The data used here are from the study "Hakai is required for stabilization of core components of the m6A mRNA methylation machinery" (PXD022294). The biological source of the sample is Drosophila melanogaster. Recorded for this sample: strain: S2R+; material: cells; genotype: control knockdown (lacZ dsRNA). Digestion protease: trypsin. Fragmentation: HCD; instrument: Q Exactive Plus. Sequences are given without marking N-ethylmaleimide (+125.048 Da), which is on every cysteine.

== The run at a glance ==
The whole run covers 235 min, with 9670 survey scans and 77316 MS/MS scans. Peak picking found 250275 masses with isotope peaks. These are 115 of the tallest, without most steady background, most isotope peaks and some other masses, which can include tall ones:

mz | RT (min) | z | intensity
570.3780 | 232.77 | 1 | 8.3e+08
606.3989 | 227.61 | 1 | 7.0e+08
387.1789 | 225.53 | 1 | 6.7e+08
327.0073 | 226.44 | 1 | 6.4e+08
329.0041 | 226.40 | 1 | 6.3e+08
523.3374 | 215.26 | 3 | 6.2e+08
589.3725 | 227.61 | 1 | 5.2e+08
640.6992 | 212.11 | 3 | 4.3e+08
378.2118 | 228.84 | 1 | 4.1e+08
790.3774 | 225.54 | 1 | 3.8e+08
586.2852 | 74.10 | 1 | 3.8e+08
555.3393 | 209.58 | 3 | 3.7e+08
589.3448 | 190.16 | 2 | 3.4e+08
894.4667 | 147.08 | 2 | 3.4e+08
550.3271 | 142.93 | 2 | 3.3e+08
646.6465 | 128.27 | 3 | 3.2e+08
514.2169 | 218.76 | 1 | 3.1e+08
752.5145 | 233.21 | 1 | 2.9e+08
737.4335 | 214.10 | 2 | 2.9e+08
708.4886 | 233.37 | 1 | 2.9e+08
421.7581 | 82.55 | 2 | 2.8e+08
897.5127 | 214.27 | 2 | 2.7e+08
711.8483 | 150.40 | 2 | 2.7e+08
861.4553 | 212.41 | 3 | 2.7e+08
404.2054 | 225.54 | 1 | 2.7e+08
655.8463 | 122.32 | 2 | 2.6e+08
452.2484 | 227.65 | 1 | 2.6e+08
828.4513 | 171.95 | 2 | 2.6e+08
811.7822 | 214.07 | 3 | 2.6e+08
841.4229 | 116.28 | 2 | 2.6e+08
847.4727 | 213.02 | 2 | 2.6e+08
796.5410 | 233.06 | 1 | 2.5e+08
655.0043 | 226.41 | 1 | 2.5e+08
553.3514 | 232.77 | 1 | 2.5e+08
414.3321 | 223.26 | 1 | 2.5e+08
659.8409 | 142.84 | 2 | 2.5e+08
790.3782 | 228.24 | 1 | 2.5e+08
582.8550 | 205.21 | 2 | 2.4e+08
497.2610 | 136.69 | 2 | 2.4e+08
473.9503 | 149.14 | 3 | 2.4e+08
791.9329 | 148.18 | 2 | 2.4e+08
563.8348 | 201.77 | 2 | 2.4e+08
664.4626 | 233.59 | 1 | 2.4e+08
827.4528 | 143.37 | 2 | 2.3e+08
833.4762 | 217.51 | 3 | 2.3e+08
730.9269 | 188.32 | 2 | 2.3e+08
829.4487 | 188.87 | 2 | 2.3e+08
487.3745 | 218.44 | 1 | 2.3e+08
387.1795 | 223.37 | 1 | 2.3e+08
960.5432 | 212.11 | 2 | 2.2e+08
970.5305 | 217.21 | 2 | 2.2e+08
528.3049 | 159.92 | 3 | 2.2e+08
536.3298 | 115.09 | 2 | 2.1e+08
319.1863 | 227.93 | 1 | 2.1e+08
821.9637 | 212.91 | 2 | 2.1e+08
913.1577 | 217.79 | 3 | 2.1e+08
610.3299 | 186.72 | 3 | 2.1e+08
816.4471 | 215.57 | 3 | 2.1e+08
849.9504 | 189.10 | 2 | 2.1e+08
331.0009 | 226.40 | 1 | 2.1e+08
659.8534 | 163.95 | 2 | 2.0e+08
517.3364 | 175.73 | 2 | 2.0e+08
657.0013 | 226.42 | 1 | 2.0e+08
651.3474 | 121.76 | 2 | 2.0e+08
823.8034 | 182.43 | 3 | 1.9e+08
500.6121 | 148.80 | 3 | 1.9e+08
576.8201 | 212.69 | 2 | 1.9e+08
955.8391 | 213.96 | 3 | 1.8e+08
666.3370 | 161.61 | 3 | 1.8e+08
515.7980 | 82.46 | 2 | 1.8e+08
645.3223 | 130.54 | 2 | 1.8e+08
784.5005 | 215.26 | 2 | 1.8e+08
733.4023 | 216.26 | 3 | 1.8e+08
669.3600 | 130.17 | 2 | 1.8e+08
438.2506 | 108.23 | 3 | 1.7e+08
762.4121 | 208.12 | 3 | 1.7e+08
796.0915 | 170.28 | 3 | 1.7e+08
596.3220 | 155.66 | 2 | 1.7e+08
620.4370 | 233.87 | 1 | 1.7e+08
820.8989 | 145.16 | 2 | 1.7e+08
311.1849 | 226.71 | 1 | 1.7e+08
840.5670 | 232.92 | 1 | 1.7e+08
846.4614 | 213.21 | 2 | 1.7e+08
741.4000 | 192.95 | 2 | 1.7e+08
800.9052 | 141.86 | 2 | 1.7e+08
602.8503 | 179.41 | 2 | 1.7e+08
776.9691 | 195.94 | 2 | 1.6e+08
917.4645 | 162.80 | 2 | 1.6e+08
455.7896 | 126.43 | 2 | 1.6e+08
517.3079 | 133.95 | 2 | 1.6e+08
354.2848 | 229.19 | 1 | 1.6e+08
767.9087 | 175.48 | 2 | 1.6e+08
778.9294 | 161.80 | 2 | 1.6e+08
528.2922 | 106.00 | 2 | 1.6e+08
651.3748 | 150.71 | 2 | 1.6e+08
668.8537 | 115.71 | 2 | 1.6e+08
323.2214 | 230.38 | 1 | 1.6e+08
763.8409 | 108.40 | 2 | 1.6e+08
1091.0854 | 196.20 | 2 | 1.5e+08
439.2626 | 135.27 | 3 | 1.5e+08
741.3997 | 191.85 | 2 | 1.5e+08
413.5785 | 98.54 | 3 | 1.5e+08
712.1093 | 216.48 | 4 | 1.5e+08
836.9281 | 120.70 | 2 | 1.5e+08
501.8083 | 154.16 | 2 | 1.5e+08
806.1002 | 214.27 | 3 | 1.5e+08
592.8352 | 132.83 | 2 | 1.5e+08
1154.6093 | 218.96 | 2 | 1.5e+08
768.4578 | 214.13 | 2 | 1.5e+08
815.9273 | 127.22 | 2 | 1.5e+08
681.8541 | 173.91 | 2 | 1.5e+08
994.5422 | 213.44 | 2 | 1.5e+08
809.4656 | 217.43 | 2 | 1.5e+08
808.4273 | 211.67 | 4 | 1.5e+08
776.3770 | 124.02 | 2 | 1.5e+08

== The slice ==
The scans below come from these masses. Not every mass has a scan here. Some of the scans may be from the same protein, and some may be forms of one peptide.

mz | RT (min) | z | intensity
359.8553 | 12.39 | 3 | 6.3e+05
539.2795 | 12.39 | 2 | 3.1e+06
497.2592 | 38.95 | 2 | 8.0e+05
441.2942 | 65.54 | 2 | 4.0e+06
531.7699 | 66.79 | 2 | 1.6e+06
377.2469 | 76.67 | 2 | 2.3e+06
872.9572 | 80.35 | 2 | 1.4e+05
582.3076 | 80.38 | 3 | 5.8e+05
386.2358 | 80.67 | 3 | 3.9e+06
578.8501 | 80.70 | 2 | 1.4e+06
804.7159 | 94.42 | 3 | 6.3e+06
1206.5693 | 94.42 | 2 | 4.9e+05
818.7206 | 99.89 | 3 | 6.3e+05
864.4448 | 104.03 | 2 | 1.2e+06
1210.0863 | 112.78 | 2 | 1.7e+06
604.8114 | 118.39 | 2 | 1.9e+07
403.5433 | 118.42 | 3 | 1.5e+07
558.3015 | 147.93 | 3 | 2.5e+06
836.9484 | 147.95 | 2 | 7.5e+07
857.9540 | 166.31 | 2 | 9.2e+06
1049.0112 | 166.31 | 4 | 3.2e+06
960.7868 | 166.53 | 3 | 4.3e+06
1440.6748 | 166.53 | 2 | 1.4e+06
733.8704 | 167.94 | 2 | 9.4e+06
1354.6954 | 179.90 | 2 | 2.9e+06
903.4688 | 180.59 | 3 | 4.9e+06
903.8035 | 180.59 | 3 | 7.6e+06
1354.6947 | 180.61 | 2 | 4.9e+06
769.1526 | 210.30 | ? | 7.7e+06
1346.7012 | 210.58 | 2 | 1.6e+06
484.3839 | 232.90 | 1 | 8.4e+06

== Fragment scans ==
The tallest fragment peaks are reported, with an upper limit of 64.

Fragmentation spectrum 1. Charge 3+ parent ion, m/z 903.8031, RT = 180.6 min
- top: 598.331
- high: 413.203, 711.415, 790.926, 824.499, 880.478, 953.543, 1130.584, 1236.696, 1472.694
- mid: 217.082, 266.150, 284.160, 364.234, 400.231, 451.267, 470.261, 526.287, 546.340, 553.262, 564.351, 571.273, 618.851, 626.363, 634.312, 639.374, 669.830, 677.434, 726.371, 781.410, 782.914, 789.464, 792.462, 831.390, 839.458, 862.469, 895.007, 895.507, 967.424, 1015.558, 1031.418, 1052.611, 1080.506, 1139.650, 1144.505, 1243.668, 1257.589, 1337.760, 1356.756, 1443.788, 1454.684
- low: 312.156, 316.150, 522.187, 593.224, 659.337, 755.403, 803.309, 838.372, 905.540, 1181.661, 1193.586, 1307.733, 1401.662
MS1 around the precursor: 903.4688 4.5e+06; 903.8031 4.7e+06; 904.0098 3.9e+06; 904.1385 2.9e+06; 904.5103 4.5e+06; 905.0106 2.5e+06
ID: TDVGPTPIVSAM[Oxidation]TDAPSVEILPTPQR picked at isotope +1
Probability correct: 99%
What each peak is:
217.082 → b2
266.150 → int PSV-H2O
284.160 → int PSV
316.150 → b3
400.231 → y3
413.203 → int PSVE
526.287 → int PSVEI
553.262 → b6-H2O
571.273 → b6
598.331 → y5
618.851 → y11++
639.374 → int PSVEIL
711.415 → y6
781.410 → b8
824.499 → y7
862.469 → b9-H2O
880.478 → b9
953.543 → y8
1052.611 → y9
1139.650 → y10
1236.696 → y11
1307.733 → y12
1401.662 → b14
1454.684 → b15-H2O
1472.694 → b15

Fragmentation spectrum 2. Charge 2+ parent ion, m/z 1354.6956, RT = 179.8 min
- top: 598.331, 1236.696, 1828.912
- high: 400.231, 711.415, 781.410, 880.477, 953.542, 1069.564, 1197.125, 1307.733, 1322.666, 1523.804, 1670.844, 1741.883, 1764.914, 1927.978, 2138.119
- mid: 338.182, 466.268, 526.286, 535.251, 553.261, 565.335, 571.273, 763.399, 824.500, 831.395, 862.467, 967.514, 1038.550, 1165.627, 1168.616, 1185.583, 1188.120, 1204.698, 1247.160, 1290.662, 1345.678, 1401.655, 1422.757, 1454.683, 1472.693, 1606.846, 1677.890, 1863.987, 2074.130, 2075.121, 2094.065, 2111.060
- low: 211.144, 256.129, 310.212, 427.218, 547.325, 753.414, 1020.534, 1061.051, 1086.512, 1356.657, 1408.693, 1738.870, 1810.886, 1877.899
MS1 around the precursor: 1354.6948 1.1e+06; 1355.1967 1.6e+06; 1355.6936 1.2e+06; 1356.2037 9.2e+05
ID: TDVGPTPIVSAM[Oxidation]TDAPSVEILPTPQR
Probability correct: 99%
What each peak is:
211.144 → int PI
256.129 → int GPT
310.212 → int PIV
400.231 → y3
526.286 → int PSVEI
553.261 → b6-H2O
571.273 → b6
598.331 → y5
711.415 → y6
753.414 → a8
763.399 → b8-H2O
781.410 → b8
824.500 → y7
862.467 → b9-H2O
880.477 → b9
953.542 → y8
967.514 → b10
1020.534 → b11-H2O
1038.550 → b11
1061.051 → y20-NH3++
1069.564 → y20++
1168.616 → y22++
1185.583 → b12
1188.120 → y23-H2O++
1197.125 → y23++
1236.696 → y11
1307.733 → y12
1345.678 → precursor-H2O++
1401.655 → b14
1408.693 → b15-CH4SO
1422.757 → y13
1454.683 → b15-H2O
1472.693 → b15
1523.804 → y14
1606.846 → y15-CH4SO
1670.844 → y15
1677.890 → y16-CH4SO
1741.883 → y16
1764.914 → y17-CH4SO
1810.886 → y17-H2O
1828.912 → y17
1863.987 → y18-CH4SO
1927.978 → y18
2074.130 → y20-CH4SO
2075.121 → y20-CH4SO 13C
2111.060 → b21
2138.119 → y20

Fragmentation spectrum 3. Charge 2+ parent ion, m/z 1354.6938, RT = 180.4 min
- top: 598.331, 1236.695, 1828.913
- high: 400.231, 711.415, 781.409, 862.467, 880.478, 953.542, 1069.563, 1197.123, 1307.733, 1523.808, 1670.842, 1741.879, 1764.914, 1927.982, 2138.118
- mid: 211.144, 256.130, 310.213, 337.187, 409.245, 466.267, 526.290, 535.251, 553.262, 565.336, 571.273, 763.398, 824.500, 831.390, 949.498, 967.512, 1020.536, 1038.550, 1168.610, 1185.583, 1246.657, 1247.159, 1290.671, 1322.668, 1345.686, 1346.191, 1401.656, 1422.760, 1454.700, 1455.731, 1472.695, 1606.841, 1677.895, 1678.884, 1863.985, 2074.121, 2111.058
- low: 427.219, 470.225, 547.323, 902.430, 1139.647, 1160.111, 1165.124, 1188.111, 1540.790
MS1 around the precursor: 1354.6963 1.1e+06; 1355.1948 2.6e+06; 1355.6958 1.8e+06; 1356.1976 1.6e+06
Same precursor as scan 2. The peaks in common include that scan's y15, y16, y17, y18, y20, y20++, y22++ and y23++.
ID: TDVGPTPIVSAM[Oxidation]TDAPSVEILPTPQR
Probability correct: 99%
What each peak is:
211.144 → int PI
256.130 → int GPT
310.213 → int PIV
400.231 → y3
409.245 → int PTPI
470.225 → b5
526.290 → int PSVEI
553.262 → b6-H2O
571.273 → b6
598.331 → y5
711.415 → y6
763.398 → b8-H2O
781.409 → b8
824.500 → y7
862.467 → b9-H2O
880.478 → b9
949.498 → b10-H2O
953.542 → y8
967.512 → b10
1020.536 → b11-H2O
1038.550 → b11
1069.563 → y20++
1139.647 → y10
1165.124 → y23-CH4SO++
1168.610 → y22++
1185.583 → b12
1188.111 → y23-H2O++
1197.123 → y23++
1236.695 → y11
1246.657 → y24++
1247.159 → y24++ 13C
1307.733 → y12
1345.686 → precursor-H2O++
1346.191 → precursor-NH3++
1401.656 → b14
1422.760 → y13
1472.695 → b15
1523.808 → y14
1606.841 → y15-CH4SO
1670.842 → y15
1741.879 → y16
1764.914 → y17-CH4SO
1828.913 → y17
1863.985 → y18-CH4SO
1927.982 → y18
2074.121 → y20-CH4SO
2111.058 → b21
2138.118 → y20

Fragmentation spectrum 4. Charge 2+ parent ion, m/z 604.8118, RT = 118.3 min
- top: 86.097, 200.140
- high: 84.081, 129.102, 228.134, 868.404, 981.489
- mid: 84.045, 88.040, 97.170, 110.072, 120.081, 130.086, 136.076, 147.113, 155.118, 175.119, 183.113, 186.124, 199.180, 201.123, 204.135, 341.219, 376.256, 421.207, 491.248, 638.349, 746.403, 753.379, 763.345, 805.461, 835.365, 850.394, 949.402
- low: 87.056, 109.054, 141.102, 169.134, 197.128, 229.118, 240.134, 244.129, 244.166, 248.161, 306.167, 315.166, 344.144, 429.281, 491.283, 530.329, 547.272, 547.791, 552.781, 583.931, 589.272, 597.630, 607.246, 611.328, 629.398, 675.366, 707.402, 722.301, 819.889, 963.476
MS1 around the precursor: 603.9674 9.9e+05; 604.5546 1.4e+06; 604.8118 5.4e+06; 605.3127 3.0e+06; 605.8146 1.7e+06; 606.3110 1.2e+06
ID: NILDDFDKTK
Probability correct: 99%
What each peak is:
84.081 → imm(K-NH3)
86.097 → imm(L/I)
87.056 → a1
88.040 → imm(D)
120.081 → imm(F)
129.102 → y1-H2O
130.086 → y1-NH3
147.113 → y1
200.140 → a2
201.123 → int LD-CO
228.134 → b2
229.118 → int LD
244.129 → int DK
248.161 → y2
341.219 → b3
344.144 → int LDD
376.256 → y3
491.248 → y8++
491.283 → y4
547.791 → y9++
638.349 → y5
753.379 → y6
850.394 → y7-H2O
868.404 → y7
963.476 → y8-H2O
981.489 → y8

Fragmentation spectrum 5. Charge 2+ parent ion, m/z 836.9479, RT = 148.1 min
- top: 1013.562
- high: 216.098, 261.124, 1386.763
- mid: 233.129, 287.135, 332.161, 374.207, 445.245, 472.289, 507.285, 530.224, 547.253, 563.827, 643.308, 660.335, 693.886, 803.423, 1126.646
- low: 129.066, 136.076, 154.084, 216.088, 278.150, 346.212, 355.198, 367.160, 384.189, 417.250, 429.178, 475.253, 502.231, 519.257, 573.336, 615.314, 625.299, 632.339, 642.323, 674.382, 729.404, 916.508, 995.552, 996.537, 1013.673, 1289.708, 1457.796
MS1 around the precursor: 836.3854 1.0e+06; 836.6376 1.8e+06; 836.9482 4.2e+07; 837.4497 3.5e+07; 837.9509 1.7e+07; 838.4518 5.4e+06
ID: TNAPYIPIETTPISR
Probability correct: 99%
What each peak is:
136.076 → imm(Y)
216.098 → b2
233.129 → int PY-CO
261.124 → int PY
287.135 → b3
332.161 → int APY
367.160 → b4-NH3
374.207 → int PYI
384.189 → b4
445.245 → int APYI
472.289 → y4
507.285 → y9++
519.257 → a5
530.224 → b5-NH3
547.253 → b5
563.827 → y10++
573.336 → y5
632.339 → a6
642.323 → b6-H2O
643.308 → b6-NH3
660.335 → b6
674.382 → y6
693.886 → y12++
729.404 → y13++
803.423 → y7
916.508 → y8
995.552 → y9-H2O
996.537 → y9-NH3
1013.562 → y9
1126.646 → y10
1289.708 → y11
1386.763 → y12
1457.796 → y13

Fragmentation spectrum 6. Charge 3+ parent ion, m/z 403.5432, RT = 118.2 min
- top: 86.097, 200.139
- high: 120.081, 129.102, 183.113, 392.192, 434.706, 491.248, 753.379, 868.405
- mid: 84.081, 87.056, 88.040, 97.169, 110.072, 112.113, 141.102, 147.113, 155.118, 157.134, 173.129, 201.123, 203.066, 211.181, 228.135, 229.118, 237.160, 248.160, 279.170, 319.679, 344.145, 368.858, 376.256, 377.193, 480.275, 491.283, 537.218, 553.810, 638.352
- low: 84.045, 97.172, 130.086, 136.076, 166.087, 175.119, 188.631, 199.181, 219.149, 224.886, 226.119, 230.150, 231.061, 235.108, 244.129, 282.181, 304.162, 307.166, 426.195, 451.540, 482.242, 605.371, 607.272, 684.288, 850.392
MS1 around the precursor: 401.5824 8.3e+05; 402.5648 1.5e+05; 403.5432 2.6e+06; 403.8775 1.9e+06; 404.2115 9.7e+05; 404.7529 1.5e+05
Same neutral mass as scan 4, at another charge and at about the same time. Recurring here: scan 4's y1, y2, y3, y4, y5, y6, y7 and y8++.
ID: NILDDFDKTK
Probability correct: 99%
What each peak is:
84.081 → imm(K-NH3)
86.097 → imm(L/I)
87.056 → a1
88.040 → imm(D)
120.081 → imm(F)
129.102 → y1-H2O
130.086 → y1-NH3
147.113 → y1
188.631 → y3++
200.139 → a2
201.123 → int LD-CO
203.066 → int DD-CO
228.135 → b2
229.118 → int LD
230.150 → y2-H2O
231.061 → int DD
244.129 → int DK
248.160 → y2
319.679 → y5++
344.145 → int LDD
376.256 → y3
377.193 → y6++
426.195 → y7-NH3++
434.706 → y7++
482.242 → y8-H2O++
491.248 → y8++
491.283 → y4
638.352 → y5
753.379 → y6
850.392 → y7-H2O
868.405 → y7

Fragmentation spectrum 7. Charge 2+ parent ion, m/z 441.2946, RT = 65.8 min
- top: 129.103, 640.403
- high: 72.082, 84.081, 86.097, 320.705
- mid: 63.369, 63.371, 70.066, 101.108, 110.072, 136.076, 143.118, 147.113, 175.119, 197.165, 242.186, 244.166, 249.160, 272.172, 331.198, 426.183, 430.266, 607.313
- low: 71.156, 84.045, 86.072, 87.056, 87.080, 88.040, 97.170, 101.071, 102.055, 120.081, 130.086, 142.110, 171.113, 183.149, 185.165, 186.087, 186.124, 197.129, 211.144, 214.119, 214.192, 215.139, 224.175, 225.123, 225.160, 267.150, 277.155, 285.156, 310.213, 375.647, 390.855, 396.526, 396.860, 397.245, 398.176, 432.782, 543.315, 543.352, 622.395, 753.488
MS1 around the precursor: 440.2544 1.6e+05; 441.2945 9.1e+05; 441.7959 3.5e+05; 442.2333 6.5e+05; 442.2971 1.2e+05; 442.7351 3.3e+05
ID: KIPIVSPK
Probability correct: 99%
What each peak is:
70.066 → imm(P)
72.082 → imm(V)
84.081 → imm(K-NH3)
86.097 → imm(L/I)
101.108 → a1
129.103 → y1-H2O
130.086 → y1-NH3
147.113 → y1
183.149 → int IP-CO
211.144 → int IP
214.192 → a2
224.175 → b2-H2O
225.160 → b2-NH3
242.186 → b2
244.166 → y2
310.213 → int PIV
320.705 → y6++
331.198 → y3
397.245 → int PIVS
430.266 → y4
432.782 → precursor-NH3++
543.352 → y5
622.395 → y6-H2O
640.403 → y6
753.488 → y7

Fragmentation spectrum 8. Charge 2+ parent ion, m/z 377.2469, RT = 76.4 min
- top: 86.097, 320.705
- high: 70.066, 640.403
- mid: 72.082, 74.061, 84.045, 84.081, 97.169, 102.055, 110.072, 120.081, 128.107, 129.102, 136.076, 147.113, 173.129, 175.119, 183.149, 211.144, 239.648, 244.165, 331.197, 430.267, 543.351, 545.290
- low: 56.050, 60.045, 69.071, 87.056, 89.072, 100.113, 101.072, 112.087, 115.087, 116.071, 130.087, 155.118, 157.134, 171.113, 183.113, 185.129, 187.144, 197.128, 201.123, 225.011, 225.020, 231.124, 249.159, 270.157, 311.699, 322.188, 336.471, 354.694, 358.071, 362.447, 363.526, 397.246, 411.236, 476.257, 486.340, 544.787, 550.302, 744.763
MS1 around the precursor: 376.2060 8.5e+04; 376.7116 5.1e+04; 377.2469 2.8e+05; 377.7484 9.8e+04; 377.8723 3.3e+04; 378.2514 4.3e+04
Compared with scan 7, this peptide measures about 128.10 Da lighter. Recurring here: scan 7's y1, y2, y3, y4, y5, y6 and y6++.
ID: IPIVSPK
Probability correct: 99%
What each peak is:
60.045 → imm(S)
70.066 → imm(P)
72.082 → imm(V)
84.081 → imm(K-NH3)
86.097 → imm(L/I)
129.102 → y1-H2O
130.087 → y1-NH3
147.113 → y1
183.149 → a2
211.144 → b2
244.165 → y2
311.699 → y6-H2O++
320.705 → y6++
331.197 → y3
397.246 → int PIVS
430.267 → y4
543.351 → y5
640.403 → y6

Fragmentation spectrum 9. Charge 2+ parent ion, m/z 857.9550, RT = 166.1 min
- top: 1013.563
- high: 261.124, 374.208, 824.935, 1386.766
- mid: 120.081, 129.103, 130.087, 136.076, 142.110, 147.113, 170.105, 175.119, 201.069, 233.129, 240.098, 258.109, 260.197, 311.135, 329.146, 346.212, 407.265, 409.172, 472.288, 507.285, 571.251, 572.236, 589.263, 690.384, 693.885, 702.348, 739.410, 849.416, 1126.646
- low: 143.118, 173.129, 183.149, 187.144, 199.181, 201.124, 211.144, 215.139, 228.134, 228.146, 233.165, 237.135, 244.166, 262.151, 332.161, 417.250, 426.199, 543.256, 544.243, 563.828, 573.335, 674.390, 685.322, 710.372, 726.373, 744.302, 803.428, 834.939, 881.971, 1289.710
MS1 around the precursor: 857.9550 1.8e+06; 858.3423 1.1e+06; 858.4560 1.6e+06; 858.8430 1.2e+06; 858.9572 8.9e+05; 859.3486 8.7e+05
Compared with scan 5, the neutral mass is about 42.01 Da heavier. Shared peaks include that scan's y7, y9, y9++, y10, y10++, y11, y12 and y12++. Shifted by that mass: that scan's b2 to 258.109, b3 to 329.146, b4 to 426.199, b5 to 589.263, b6 to 702.348.
ID: [Acetyl]-TNAPYIPIETTPISR
Probability correct: 60%
What each peak is:
136.076 → imm(Y)
173.129 → int IS-CO
175.119 → y1
183.149 → int IP-CO
201.124 → int IS
211.144 → int IP
233.129 → int PY-CO
240.098 → b2-H2O
258.109 → b2
261.124 → int PY
262.151 → y2
311.135 → b3-H2O
329.146 → b3
332.161 → int APY
374.208 → int PYI
409.172 → b4-NH3
426.199 → b4
472.288 → y4
507.285 → y9++
563.828 → y10++
571.251 → b5-H2O
572.236 → b5-NH3
573.335 → y5
589.263 → b5
674.390 → y6
685.322 → b6-NH3
693.885 → y12++
702.348 → b6
803.428 → y7
1013.563 → y9
1126.646 → y10
1289.710 → y11
1386.766 → y12

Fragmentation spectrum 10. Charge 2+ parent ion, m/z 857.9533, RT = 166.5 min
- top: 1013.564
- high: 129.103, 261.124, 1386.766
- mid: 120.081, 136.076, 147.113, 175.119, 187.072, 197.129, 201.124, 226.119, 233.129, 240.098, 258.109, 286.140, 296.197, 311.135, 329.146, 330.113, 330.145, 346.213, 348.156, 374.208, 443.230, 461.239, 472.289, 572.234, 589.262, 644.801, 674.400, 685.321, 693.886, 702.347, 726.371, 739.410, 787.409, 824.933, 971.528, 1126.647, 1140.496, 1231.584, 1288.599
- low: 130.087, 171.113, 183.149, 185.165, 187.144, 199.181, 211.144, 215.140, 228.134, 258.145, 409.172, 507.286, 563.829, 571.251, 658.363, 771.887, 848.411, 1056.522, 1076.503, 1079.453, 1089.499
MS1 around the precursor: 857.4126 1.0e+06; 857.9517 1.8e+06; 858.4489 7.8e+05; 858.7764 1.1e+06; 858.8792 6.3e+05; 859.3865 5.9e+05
ID: [Acetyl]-TNAPYIPIETTPISR
Probability correct: 30%
What each peak is:
136.076 → imm(Y)
175.119 → y1
183.149 → int IP-CO
201.124 → int IS
211.144 → int IP
233.129 → int PY-CO
240.098 → b2-H2O
258.109 → b2
261.124 → int PY
311.135 → b3-H2O
329.146 → b3
374.208 → int PYI
409.172 → b4-NH3
472.289 → y4
507.286 → y9++
563.829 → y10++
571.251 → b5-H2O
572.234 → b5-NH3
589.262 → b5
685.321 → b6-NH3
693.886 → y12++
702.347 → b6
1013.564 → y9
1126.647 → y10
1386.766 → y12

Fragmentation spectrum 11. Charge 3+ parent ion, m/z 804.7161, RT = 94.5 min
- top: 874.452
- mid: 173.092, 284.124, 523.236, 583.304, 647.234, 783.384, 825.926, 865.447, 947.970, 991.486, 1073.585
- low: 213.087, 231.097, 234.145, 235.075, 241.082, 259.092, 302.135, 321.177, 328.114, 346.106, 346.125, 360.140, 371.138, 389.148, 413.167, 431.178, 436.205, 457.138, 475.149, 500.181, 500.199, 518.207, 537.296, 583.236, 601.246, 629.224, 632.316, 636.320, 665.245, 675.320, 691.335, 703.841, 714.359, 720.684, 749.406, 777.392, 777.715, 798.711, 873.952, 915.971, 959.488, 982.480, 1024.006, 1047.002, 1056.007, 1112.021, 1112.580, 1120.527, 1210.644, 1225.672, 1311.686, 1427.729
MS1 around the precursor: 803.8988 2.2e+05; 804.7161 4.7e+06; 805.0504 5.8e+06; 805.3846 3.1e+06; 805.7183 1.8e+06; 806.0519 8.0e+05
ID: ATEESM[Oxidation]PPNQTHPNLLISDSSK
Probability correct: 99%
What each peak is:
173.092 → b2
213.087 → int TE-H2O
231.097 → int TE
234.145 → y2
235.075 → int SM[Oxidation]
241.082 → int EE-H2O
259.092 → int EE
284.124 → b3-H2O
302.135 → b3
321.177 → y3
328.114 → int EES-H2O
346.125 → int EES
360.140 → int TEE
413.167 → b4-H2O
431.178 → b4
436.205 → y4
500.199 → b5-H2O
518.207 → b5
523.236 → y5
537.296 → y10++
601.246 → b6-CH4SO
636.320 → y6
647.234 → b6-H2O
665.245 → b6
675.320 → int PPNQTH
749.406 → y7
777.392 → y14++
783.384 → precursor-CH4SO+++
798.711 → precursor-H2O+++
825.926 → y15++
865.447 → y16-H2O++
874.452 → y16++
915.971 → y17-CH4SO++
947.970 → y17++
959.488 → y18-CH4SO++
982.480 → y18-H2O++
991.486 → y18++
1024.006 → y19-CH4SO++
1047.002 → y19-H2O++
1056.007 → y19++
1073.585 → y10
1112.021 → y20-NH3++
1120.527 → y20++
1210.644 → y11
1311.686 → y12

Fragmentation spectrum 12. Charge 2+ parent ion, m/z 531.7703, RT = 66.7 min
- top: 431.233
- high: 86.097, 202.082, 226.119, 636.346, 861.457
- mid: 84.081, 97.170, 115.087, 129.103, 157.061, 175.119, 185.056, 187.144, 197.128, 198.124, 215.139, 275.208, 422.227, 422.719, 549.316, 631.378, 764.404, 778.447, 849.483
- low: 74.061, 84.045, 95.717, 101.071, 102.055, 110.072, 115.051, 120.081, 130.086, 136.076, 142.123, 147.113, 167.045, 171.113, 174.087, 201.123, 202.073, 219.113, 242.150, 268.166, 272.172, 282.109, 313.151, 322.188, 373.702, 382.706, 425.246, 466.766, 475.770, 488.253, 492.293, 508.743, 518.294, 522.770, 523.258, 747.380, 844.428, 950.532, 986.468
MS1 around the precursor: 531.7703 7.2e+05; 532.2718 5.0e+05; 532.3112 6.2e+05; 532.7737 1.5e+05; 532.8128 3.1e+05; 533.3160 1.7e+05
ID: SNPQSGGIFR
Probability correct: 99%
What each peak is:
84.045 → imm(Q-NH3)
86.097 → imm(L/I)
101.071 → imm(Q)
115.051 → int GG
120.081 → imm(F)
171.113 → int GI
174.087 → a2
175.119 → y1
185.056 → b2-NH3
198.124 → int PQ-CO
202.082 → b2
226.119 → int PQ
282.109 → b3-NH3
313.151 → int PQS
322.188 → y2
373.702 → y7-H2O++
382.706 → y7++
422.227 → y8-H2O++
422.719 → y8-NH3++
431.233 → y8++
488.253 → y9++
492.293 → y4
522.770 → precursor-H2O++
523.258 → precursor-NH3++
549.316 → y5
636.346 → y6
747.380 → y7-NH3
764.404 → y7
844.428 → y8-NH3
861.457 → y8
Apparently also in the isolation window: LTAFIQDKK [z=2] - y1 147.113, b2 215.139, y2 275.208, y4 518.294, y5 631.378, y6 778.447, y7 849.483, y8 950.532

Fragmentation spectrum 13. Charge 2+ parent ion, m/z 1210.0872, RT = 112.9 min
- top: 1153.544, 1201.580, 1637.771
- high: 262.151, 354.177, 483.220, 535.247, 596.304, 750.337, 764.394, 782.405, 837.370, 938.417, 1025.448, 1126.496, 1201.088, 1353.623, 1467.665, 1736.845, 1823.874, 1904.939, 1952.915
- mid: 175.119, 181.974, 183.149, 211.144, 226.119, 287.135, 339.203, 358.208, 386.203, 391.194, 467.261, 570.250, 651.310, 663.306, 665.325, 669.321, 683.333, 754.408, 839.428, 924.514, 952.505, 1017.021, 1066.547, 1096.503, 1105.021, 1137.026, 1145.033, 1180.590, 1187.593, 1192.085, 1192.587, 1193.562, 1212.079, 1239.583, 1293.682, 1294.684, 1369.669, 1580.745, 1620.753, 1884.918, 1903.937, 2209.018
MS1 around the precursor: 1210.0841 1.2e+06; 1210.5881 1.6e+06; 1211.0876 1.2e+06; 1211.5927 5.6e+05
ID: IPQQESVGLNNLTSTSSQGSESR
Probability correct: 99%
What each peak is:
175.119 → y1
183.149 → a2
211.144 → b2
226.119 → int PQ
262.151 → y2
339.203 → b3
354.177 → int PQQ
391.194 → y3
467.261 → b4
483.220 → int PQQE
535.247 → y5
570.250 → int PQQES
596.304 → b5
663.306 → y6
665.325 → b6-H2O
669.321 → int PQQESV
683.333 → b6
750.337 → y7
754.408 → a7
764.394 → b7-H2O
782.405 → b7
837.370 → y8
839.428 → b8
924.514 → a9
938.417 → y9
952.505 → b9
1025.448 → y10
1066.547 → b10
1096.503 → y21-NH3++
1105.021 → y21++
1126.496 → y11
1145.033 → y22-NH3++
1153.544 → y22++
1180.590 → b11
1201.088 → precursor-H2O++
1201.580 → precursor-NH3++
1239.583 → y12
1293.682 → b12
1294.684 → b12 13C
1353.623 → y13
1467.665 → y14
1580.745 → y15
1620.753 → y16-NH3
1637.771 → y16
1736.845 → y17
1823.874 → y18
1884.918 → b18
1952.915 → y19
2209.018 → y21

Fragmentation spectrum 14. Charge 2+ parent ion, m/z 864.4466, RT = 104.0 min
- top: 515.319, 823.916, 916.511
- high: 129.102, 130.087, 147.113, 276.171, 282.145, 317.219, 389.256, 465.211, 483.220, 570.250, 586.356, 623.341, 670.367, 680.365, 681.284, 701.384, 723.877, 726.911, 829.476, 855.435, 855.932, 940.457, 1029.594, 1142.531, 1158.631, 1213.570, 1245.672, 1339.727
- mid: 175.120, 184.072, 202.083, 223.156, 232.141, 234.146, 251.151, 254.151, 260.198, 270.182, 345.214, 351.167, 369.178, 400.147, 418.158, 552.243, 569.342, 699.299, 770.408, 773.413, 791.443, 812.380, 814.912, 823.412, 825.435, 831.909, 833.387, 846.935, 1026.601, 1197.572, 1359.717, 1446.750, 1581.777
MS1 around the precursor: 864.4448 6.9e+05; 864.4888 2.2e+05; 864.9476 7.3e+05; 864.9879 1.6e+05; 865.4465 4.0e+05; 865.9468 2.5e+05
ID: [Gln->pyro-Glu]-QAVSNSEISKDAPTGLK
Probability correct: 99%
What each peak is:
129.102 → y1-H2O
130.087 → y1-NH3
147.113 → y1
184.072 → int SN-H2O
202.083 → int SN
254.151 → a3
260.198 → y2
282.145 → b3
317.219 → y3
351.167 → b4-H2O
369.178 → b4
418.158 → int SNSE
465.211 → b5-H2O
483.220 → b5
515.319 → y5
552.243 → b6-H2O
570.250 → b6
586.356 → y6
623.341 → y12++
680.365 → y13++
681.284 → b7-H2O
699.299 → b7
701.384 → y7
723.877 → y14++
773.413 → y15++
812.380 → b8
829.476 → y8
855.435 → precursor-H2O++
855.932 → precursor-NH3++
916.511 → y9
1029.594 → y10
1142.531 → b11
1158.631 → y11
1213.570 → b12
1245.672 → y12
1359.717 → y13
1446.750 → y14
1581.777 → b16

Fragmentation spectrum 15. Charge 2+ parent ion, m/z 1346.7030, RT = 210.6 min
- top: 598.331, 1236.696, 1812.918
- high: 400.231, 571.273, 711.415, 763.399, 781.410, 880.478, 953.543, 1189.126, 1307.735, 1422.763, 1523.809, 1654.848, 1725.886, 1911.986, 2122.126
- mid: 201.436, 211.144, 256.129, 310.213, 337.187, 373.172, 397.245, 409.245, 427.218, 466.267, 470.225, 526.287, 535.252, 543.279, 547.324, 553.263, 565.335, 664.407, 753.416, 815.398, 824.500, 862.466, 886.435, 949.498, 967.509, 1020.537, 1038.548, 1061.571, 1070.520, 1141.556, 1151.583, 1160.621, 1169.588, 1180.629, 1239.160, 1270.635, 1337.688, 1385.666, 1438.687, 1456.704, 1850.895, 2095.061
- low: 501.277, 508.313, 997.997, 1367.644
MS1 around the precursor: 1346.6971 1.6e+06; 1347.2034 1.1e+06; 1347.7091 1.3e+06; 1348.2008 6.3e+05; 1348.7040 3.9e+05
Compared with scan 3, this peptide measures about 15.98 Da lighter. Shared peaks include that scan's y5, y6, y7, y8, y11, y12, y13 and y14. Moved by the same mass: that scan's b12 to 1169.588, b14 to 1385.666, b15 to 1456.704, b21 to 2095.061, y15 to 1654.848.
ID: TDVGPTPIVSAMTDAPSVEILPTPQR
Probability correct: 99%
What each peak is:
211.144 → int PI
256.129 → int GPT
310.213 → int PIV
373.172 → b4
397.245 → int PIVS
400.231 → y3
409.245 → int PTPI
470.225 → b5
501.277 → y4
508.313 → int PTPIV
526.287 → int PSVEI
543.279 → a6
553.263 → b6-H2O
571.273 → b6
598.331 → y5
711.415 → y6
753.416 → a8
763.399 → b8-H2O
781.410 → b8
824.500 → y7
862.466 → b9-H2O
880.478 → b9
949.498 → b10-H2O
953.543 → y8
967.509 → b10
1020.537 → b11-H2O
1038.548 → b11
1061.571 → y20++
1151.583 → b12-H2O
1160.621 → y22++
1169.588 → b12
1189.126 → y23++
1236.696 → y11
1270.635 → b13
1307.735 → y12
1337.688 → precursor-H2O++
1367.644 → b14-H2O
1385.666 → b14
1422.763 → y13
1438.687 → b15-H2O
1456.704 → b15
1523.809 → y14
1654.848 → y15
1725.886 → y16
1812.918 → y17
1850.895 → b19-H2O
1911.986 → y18
2095.061 → b21
2122.126 → y20

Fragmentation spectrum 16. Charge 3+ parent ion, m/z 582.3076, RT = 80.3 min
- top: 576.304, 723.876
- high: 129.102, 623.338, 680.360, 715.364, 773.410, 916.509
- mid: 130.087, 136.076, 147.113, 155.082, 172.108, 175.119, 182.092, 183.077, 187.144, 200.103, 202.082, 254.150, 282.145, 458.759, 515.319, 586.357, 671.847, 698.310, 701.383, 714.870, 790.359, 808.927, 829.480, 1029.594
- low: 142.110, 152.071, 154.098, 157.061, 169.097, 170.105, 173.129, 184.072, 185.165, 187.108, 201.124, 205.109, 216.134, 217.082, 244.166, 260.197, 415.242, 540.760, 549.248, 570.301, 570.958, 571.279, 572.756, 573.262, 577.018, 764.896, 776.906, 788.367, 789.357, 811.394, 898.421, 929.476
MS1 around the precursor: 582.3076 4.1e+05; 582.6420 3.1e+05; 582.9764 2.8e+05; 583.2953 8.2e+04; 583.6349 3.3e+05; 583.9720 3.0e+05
Relative to scan 14, this peptide measures about 17.02 Da heavier. Recurring here: that scan's y7, y8, y9, y10, y12++, y13++, y14++ and y15++.
ID: QAVSNSEISKDAPTGLK
Probability correct: 99%
What each peak is:
129.102 → y1-H2O
130.087 → y1-NH3
147.113 → y1
169.097 → int AP
172.108 → a2
182.092 → b2-H2O
183.077 → b2-NH3
184.072 → int SN-H2O
187.108 → int VS
200.103 → b2
201.124 → y4-NH3++
202.082 → int SN
216.134 → int SK
217.082 → int SE
260.197 → y2
282.145 → b3-NH3
415.242 → y8++
458.759 → y9++
515.319 → y5
571.279 → b11-H2O++
576.304 → precursor-H2O+++
586.357 → y6
623.338 → y12++
671.847 → y13-NH3++
680.360 → y13++
698.310 → b7-H2O
701.383 → y7
714.870 → y14-H2O++
715.364 → y14-NH3++
723.876 → y14++
764.896 → y15-NH3++
773.410 → y15++
808.927 → y16++
811.394 → b8-H2O
829.480 → y8
898.421 → b9-H2O
916.509 → y9
1029.594 → y10

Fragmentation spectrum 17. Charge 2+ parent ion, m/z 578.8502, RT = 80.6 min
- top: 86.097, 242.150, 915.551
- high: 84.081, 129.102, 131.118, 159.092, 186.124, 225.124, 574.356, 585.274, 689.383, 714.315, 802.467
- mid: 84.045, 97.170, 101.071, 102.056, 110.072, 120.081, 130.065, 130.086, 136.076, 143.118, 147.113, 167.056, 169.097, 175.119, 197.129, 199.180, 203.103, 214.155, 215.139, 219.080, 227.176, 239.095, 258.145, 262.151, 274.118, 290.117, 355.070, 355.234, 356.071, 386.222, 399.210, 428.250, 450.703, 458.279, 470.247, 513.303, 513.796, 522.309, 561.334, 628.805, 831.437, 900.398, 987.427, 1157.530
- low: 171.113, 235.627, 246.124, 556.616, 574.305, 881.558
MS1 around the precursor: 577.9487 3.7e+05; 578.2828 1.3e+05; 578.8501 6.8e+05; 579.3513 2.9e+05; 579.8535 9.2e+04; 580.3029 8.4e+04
ID: LQIIDPTTKK
Probability correct: 99%
What each peak is:
84.045 → imm(Q-NH3)
84.081 → imm(K-NH3)
86.097 → imm(L/I)
101.071 → imm(Q)
129.102 → y1-H2O
130.086 → y1-NH3
147.113 → y1
199.180 → int II-CO
203.103 → int TT
214.155 → a2
225.124 → b2-NH3
227.176 → int II
242.150 → b2
355.234 → b3
428.250 → int PTTK
458.279 → y8++
513.303 → y9-H2O++
513.796 → y9-NH3++
522.309 → y9++
574.356 → y5
689.383 → y6
802.467 → y7
915.551 → y8

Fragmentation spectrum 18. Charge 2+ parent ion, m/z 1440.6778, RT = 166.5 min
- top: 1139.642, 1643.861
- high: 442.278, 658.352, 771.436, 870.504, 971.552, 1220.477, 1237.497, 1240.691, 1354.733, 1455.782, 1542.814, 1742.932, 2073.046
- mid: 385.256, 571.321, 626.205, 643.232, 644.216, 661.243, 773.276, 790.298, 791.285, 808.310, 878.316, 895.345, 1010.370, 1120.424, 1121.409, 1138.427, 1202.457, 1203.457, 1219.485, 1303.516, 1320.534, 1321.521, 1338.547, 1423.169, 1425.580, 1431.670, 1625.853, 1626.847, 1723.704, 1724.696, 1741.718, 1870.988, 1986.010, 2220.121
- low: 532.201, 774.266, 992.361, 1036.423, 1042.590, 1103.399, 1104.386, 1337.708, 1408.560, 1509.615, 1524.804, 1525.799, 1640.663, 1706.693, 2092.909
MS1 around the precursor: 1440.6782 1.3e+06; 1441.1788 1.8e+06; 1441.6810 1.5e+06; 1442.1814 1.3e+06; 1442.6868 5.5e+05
ID: SNTDNEFSDQVTSTNTPATVLSEGPIR
Probability correct: 99%
What each peak is:
385.256 → y3
442.278 → y4
532.201 → b5
571.321 → y5
643.232 → b6-H2O
644.216 → b6-NH3
658.352 → y6
661.243 → b6
771.436 → y7
790.298 → b7-H2O
791.285 → b7-NH3
808.310 → b7
870.504 → y8
878.316 → b8-NH3
895.345 → b8
971.552 → y9
992.361 → b9-H2O
1010.370 → b9
1042.590 → y10
1120.424 → b10-H2O
1121.409 → b10-NH3
1138.427 → b10
1139.642 → y11
1219.485 → b11-H2O
1220.477 → b11-NH3
1237.497 → b11
1240.691 → y12
1320.534 → b12-H2O
1321.521 → b12-NH3
1337.708 → y13-NH3
1338.547 → b12
1354.733 → y13
1408.560 → b13-NH3
1425.580 → b13
1431.670 → precursor-H2O++
1455.782 → y14
1524.804 → y15-H2O
1525.799 → y15-NH3
1542.814 → y15
1625.853 → y16-H2O
1626.847 → y16-NH3
1640.663 → b15
1643.861 → y16
1723.704 → b16-H2O
1724.696 → b16-NH3
1741.718 → b16
1742.932 → y17
1870.988 → y18
1986.010 → y19
2073.046 → y20
2092.909 → b20-NH3
2220.121 → y21

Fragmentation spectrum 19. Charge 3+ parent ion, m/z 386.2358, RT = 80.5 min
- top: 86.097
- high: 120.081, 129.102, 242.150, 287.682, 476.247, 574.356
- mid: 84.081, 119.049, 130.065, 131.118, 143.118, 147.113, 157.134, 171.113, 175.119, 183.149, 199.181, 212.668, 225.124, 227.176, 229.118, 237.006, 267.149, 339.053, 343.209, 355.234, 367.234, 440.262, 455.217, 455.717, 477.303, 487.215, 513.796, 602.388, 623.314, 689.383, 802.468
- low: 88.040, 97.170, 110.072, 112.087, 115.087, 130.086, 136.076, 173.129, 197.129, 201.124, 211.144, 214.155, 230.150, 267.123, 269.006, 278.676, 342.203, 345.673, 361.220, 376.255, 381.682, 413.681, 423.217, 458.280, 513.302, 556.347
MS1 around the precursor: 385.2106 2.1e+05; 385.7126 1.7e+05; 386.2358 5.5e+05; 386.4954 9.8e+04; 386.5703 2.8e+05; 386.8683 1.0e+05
The same neutral mass as scan 17, in a different charge state and at about the same time. The peaks in common include scan 17's b2, b3, y1, y5, y6, y7 and y8++.
ID: LQIIDPTTKK
Probability correct: 99%
What each peak is:
84.081 → imm(K-NH3)
86.097 → imm(L/I)
88.040 → imm(D)
129.102 → y1-H2O
130.086 → y1-NH3
147.113 → y1
199.181 → int II-CO
201.124 → int ID-CO
214.155 → a2
225.124 → b2-NH3
227.176 → int II
229.118 → int ID
230.150 → y4-H2O++
242.150 → b2
278.676 → y5-H2O++
287.682 → y5++
342.203 → int IID
355.234 → b3
376.255 → y3
458.280 → y8++
477.303 → y4
513.302 → y9-H2O++
513.796 → y9-NH3++
556.347 → y5-H2O
574.356 → y5
689.383 → y6
802.468 → y7

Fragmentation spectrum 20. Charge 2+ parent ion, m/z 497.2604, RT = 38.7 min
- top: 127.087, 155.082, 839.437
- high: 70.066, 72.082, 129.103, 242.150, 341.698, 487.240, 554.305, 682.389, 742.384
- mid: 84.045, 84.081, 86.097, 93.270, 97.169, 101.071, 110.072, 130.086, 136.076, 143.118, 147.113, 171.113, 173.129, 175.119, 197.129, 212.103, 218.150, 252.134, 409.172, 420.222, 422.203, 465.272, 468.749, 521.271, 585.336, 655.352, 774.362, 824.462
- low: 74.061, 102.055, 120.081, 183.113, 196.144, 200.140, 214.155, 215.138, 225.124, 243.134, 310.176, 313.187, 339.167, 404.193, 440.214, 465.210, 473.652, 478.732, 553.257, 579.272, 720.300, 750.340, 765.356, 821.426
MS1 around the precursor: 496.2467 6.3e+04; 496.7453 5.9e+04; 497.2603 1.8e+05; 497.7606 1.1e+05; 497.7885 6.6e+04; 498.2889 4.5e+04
ID: GPPSTPNAPR
Probability correct: 99%
What each peak is:
70.066 → imm(P)
74.061 → imm(T)
127.087 → a2
155.082 → b2
175.119 → y1
212.103 → int PN
252.134 → b3
339.167 → b4
420.222 → y8++
422.203 → b5-H2O
440.214 → b5
468.749 → y9++
554.305 → y5
655.352 → y6
742.384 → y7
821.426 → y8-H2O
839.437 → y8

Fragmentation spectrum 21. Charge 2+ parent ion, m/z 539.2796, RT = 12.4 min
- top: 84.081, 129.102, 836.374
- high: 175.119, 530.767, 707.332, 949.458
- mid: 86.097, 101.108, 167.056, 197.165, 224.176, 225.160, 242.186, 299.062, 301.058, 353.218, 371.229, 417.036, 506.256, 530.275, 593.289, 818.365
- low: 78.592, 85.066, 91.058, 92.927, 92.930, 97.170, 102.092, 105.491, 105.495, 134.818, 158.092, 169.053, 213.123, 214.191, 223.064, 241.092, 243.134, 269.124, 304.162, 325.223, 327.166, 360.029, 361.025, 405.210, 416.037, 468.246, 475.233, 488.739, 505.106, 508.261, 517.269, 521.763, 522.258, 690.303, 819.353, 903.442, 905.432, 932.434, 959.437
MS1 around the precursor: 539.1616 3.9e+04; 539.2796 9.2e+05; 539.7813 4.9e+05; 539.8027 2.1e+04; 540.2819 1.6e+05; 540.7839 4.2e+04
ID: KLENSTTER
Probability correct: 99%
What each peak is:
84.081 → imm(K-NH3)
86.097 → imm(L/I)
101.108 → a1
158.092 → y1-NH3
175.119 → y1
214.191 → a2
224.176 → b2-H2O
225.160 → b2-NH3
242.186 → b2
243.134 → int LE
304.162 → y2
353.218 → b3-H2O
371.229 → b3
405.210 → y3
468.246 → b4-NH3
475.233 → y8++
506.256 → y4
530.275 → precursor-H2O++
530.767 → precursor-NH3++
593.289 → y5
690.303 → y6-NH3
707.332 → y6
818.365 → y7-H2O
819.353 → y7-NH3
836.374 → y7
903.442 → b8
932.434 → y8-NH3
949.458 → y8

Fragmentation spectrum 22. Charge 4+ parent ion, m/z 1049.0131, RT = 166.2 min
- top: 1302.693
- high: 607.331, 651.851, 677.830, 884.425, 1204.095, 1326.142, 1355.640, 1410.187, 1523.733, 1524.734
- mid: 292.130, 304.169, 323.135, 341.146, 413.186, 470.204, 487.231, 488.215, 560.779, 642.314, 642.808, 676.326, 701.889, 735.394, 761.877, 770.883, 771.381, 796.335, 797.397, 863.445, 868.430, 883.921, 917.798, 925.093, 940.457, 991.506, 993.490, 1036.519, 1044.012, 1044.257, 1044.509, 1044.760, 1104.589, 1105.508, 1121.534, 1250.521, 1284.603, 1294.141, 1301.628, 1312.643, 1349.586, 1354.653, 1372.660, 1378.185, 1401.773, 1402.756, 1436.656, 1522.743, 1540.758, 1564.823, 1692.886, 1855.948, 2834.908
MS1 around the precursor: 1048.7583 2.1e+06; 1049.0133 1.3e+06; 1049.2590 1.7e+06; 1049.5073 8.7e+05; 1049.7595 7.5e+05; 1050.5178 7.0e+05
ID: QQTFPASHLQYAPAPM[Oxidation]PYYQYQYVPTLQQQPPHTR picked at isotope +2
Probability correct: 90%
What each peak is:
292.130 → int QY
304.169 → y5++
341.146 → b3-NH3
413.186 → int PAPM[Oxidation]
487.231 → b4-H2O
488.215 → b4-NH3
560.779 → b10-H2O++
607.331 → y5
642.314 → b11-H2O++
642.808 → b11-NH3++
651.851 → y11++
677.830 → b12-H2O++
735.394 → y6
761.877 → b14-H2O++
770.883 → b14++
771.381 → b14++ 13C
796.335 → int PM[Oxidation]PYYQ
863.445 → y7
883.921 → b16-H2O++
884.425 → y21+++
940.457 → y23+++
991.506 → y8
993.490 → b9-NH3
1044.012 → precursor-H2O++++
1044.257 → precursor-NH3++++
1044.509 → precursor-NH3++++ 13C
1044.760 → precursor-NH3++++ 13C2
1104.589 → y9
1121.534 → b10-NH3
1204.095 → y19++
1284.603 → b11-NH3
1294.141 → y21-CH4SO++
1301.628 → b11
1302.693 → y11
1326.142 → y21++
1354.653 → b12-H2O
1355.640 → b12-NH3
1372.660 → b12
1378.185 → y23-CH4SO++
1401.773 → y12
1410.187 → y23++
1436.656 → b24-NH3++
1522.743 → b14-H2O
1523.733 → b14-NH3
1524.734 → b14-NH3 13C
1540.758 → b14
1564.823 → y13
1692.886 → y14
1855.948 → y15

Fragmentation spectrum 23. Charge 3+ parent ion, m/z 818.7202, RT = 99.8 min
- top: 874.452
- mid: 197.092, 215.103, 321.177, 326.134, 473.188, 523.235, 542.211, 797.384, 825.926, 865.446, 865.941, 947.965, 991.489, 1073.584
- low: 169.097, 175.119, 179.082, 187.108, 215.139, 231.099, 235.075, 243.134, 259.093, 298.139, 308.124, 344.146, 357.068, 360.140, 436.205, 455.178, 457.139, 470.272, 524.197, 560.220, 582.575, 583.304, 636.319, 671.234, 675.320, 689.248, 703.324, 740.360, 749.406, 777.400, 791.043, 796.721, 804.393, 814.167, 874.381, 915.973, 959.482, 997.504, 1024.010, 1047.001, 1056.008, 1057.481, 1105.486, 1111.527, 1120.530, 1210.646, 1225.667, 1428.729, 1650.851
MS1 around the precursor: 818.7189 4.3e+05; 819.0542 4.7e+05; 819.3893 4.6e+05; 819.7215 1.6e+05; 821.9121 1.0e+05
Compared with scan 11, this peptide measures about 42.01 Da heavier. Shared peaks include that scan's y11, y14++, y15++, y16++, y17++, y18++, y19++ and y20++. Shifted by that mass: scan 11's b2 to 215.103, b3 to 344.146, b4 to 473.188, b5 to 560.220.
ID: [Acetyl]-ATEESM[Oxidation]PPNQTHPNLLISDSSK
Probability correct: 85%
What each peak is:
187.108 → a2
197.092 → b2-H2O
215.103 → b2
231.099 → int TE
235.075 → int SM[Oxidation]
259.093 → int EE
321.177 → y3
326.134 → b3-H2O
344.146 → b3
360.140 → int TEE
436.205 → y4
455.178 → b4-H2O
473.188 → b4
523.235 → y5
542.211 → b5-H2O
560.220 → b5
636.319 → y6
675.320 → int PPNQTH
689.248 → b6-H2O
749.406 → y7
777.400 → y14++
797.384 → precursor-CH4SO+++
825.926 → y15++
865.446 → y16-H2O++
865.941 → y16-NH3++
874.452 → y16++
915.973 → y17-CH4SO++
947.965 → y17++
959.482 → y18-CH4SO++
991.489 → y18++
1024.010 → y19-CH4SO++
1047.001 → y19-H2O++
1056.008 → y19++
1073.584 → y10
1111.527 → y20-H2O++
1120.530 → y20++
1210.646 → y11
1650.851 → y15

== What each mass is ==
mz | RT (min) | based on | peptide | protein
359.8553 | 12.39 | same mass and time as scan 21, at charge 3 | KLENSTTER | eIF4G1
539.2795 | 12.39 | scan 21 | KLENSTTER | eIF4G1
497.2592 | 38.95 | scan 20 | GPPSTPNAPR | eIF4G1
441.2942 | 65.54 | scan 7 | KIPIVSPK | eIF4G1
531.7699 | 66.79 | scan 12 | SNPQSGGIFR | eIF4G1
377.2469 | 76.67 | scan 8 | IPIVSPK | eIF4G1
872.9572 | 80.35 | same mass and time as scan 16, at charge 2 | QAVSNSEISKDAPTGLK | eIF4G1
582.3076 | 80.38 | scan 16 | QAVSNSEISKDAPTGLK | eIF4G1
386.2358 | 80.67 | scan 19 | LQIIDPTTKK | eIF4G1
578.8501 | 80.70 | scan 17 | LQIIDPTTKK | eIF4G1
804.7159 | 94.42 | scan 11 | ATEESM[Oxidation]PPNQTHPNLLISDSSK | eIF4G1
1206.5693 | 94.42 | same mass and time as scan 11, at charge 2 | ATEESM[Oxidation]PPNQTHPNLLISDSSK | eIF4G1
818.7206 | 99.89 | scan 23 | [Acetyl]-ATEESM[Oxidation]PPNQTHPNLLISDSSK | eIF4G1
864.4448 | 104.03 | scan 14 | [Gln->pyro-Glu]-QAVSNSEISKDAPTGLK | eIF4G1
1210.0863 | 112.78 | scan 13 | IPQQESVGLNNLTSTSSQGSESR | eIF4G1
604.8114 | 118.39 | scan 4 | NILDDFDKTK | eIF4G1
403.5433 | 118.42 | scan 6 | NILDDFDKTK | eIF4G1
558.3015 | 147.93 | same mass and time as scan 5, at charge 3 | TNAPYIPIETTPISR | eIF4G1
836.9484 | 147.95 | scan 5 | TNAPYIPIETTPISR | eIF4G1
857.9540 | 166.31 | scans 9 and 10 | [Acetyl]-TNAPYIPIETTPISR (uncertain) | eIF4G1, if the peptide is right
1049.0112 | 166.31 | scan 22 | QQTFPASHLQYAPAPM[Oxidation]PYYQYQYVPTLQQQPPHTR picked at isotope +2 | eIF4G1
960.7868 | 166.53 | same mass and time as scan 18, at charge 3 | SNTDNEFSDQVTSTNTPATVLSEGPIR | eIF4G1
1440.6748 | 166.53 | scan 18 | SNTDNEFSDQVTSTNTPATVLSEGPIR | eIF4G1
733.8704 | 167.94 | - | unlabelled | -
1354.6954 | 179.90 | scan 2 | TDVGPTPIVSAM[Oxidation]TDAPSVEILPTPQR | eIF4G1
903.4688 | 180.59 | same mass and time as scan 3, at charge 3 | TDVGPTPIVSAM[Oxidation]TDAPSVEILPTPQR | eIF4G1
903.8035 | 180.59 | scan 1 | TDVGPTPIVSAM[Oxidation]TDAPSVEILPTPQR picked at isotope +1 | eIF4G1
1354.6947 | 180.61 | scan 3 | TDVGPTPIVSAM[Oxidation]TDAPSVEILPTPQR | eIF4G1
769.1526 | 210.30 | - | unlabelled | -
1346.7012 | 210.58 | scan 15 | TDVGPTPIVSAMTDAPSVEILPTPQR | eIF4G1
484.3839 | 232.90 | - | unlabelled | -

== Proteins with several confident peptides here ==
- Scans 1, 2, 3, 4, 5, 6, 7, 8, 11, 12, 13, 14, 15, 16, 17, 18, 19, 20, 21, 22 and 23: 14 peptides of Eukaryotic translation initiation factor 4G1, isoform B (eIF4G1, A8DZ29). These scans cover residues 293-312, 348-382, 479-589, 594-601, 626-647, 650-666 and 736-744 of its 1919 residues. Scans 9 and 10 may belong here too.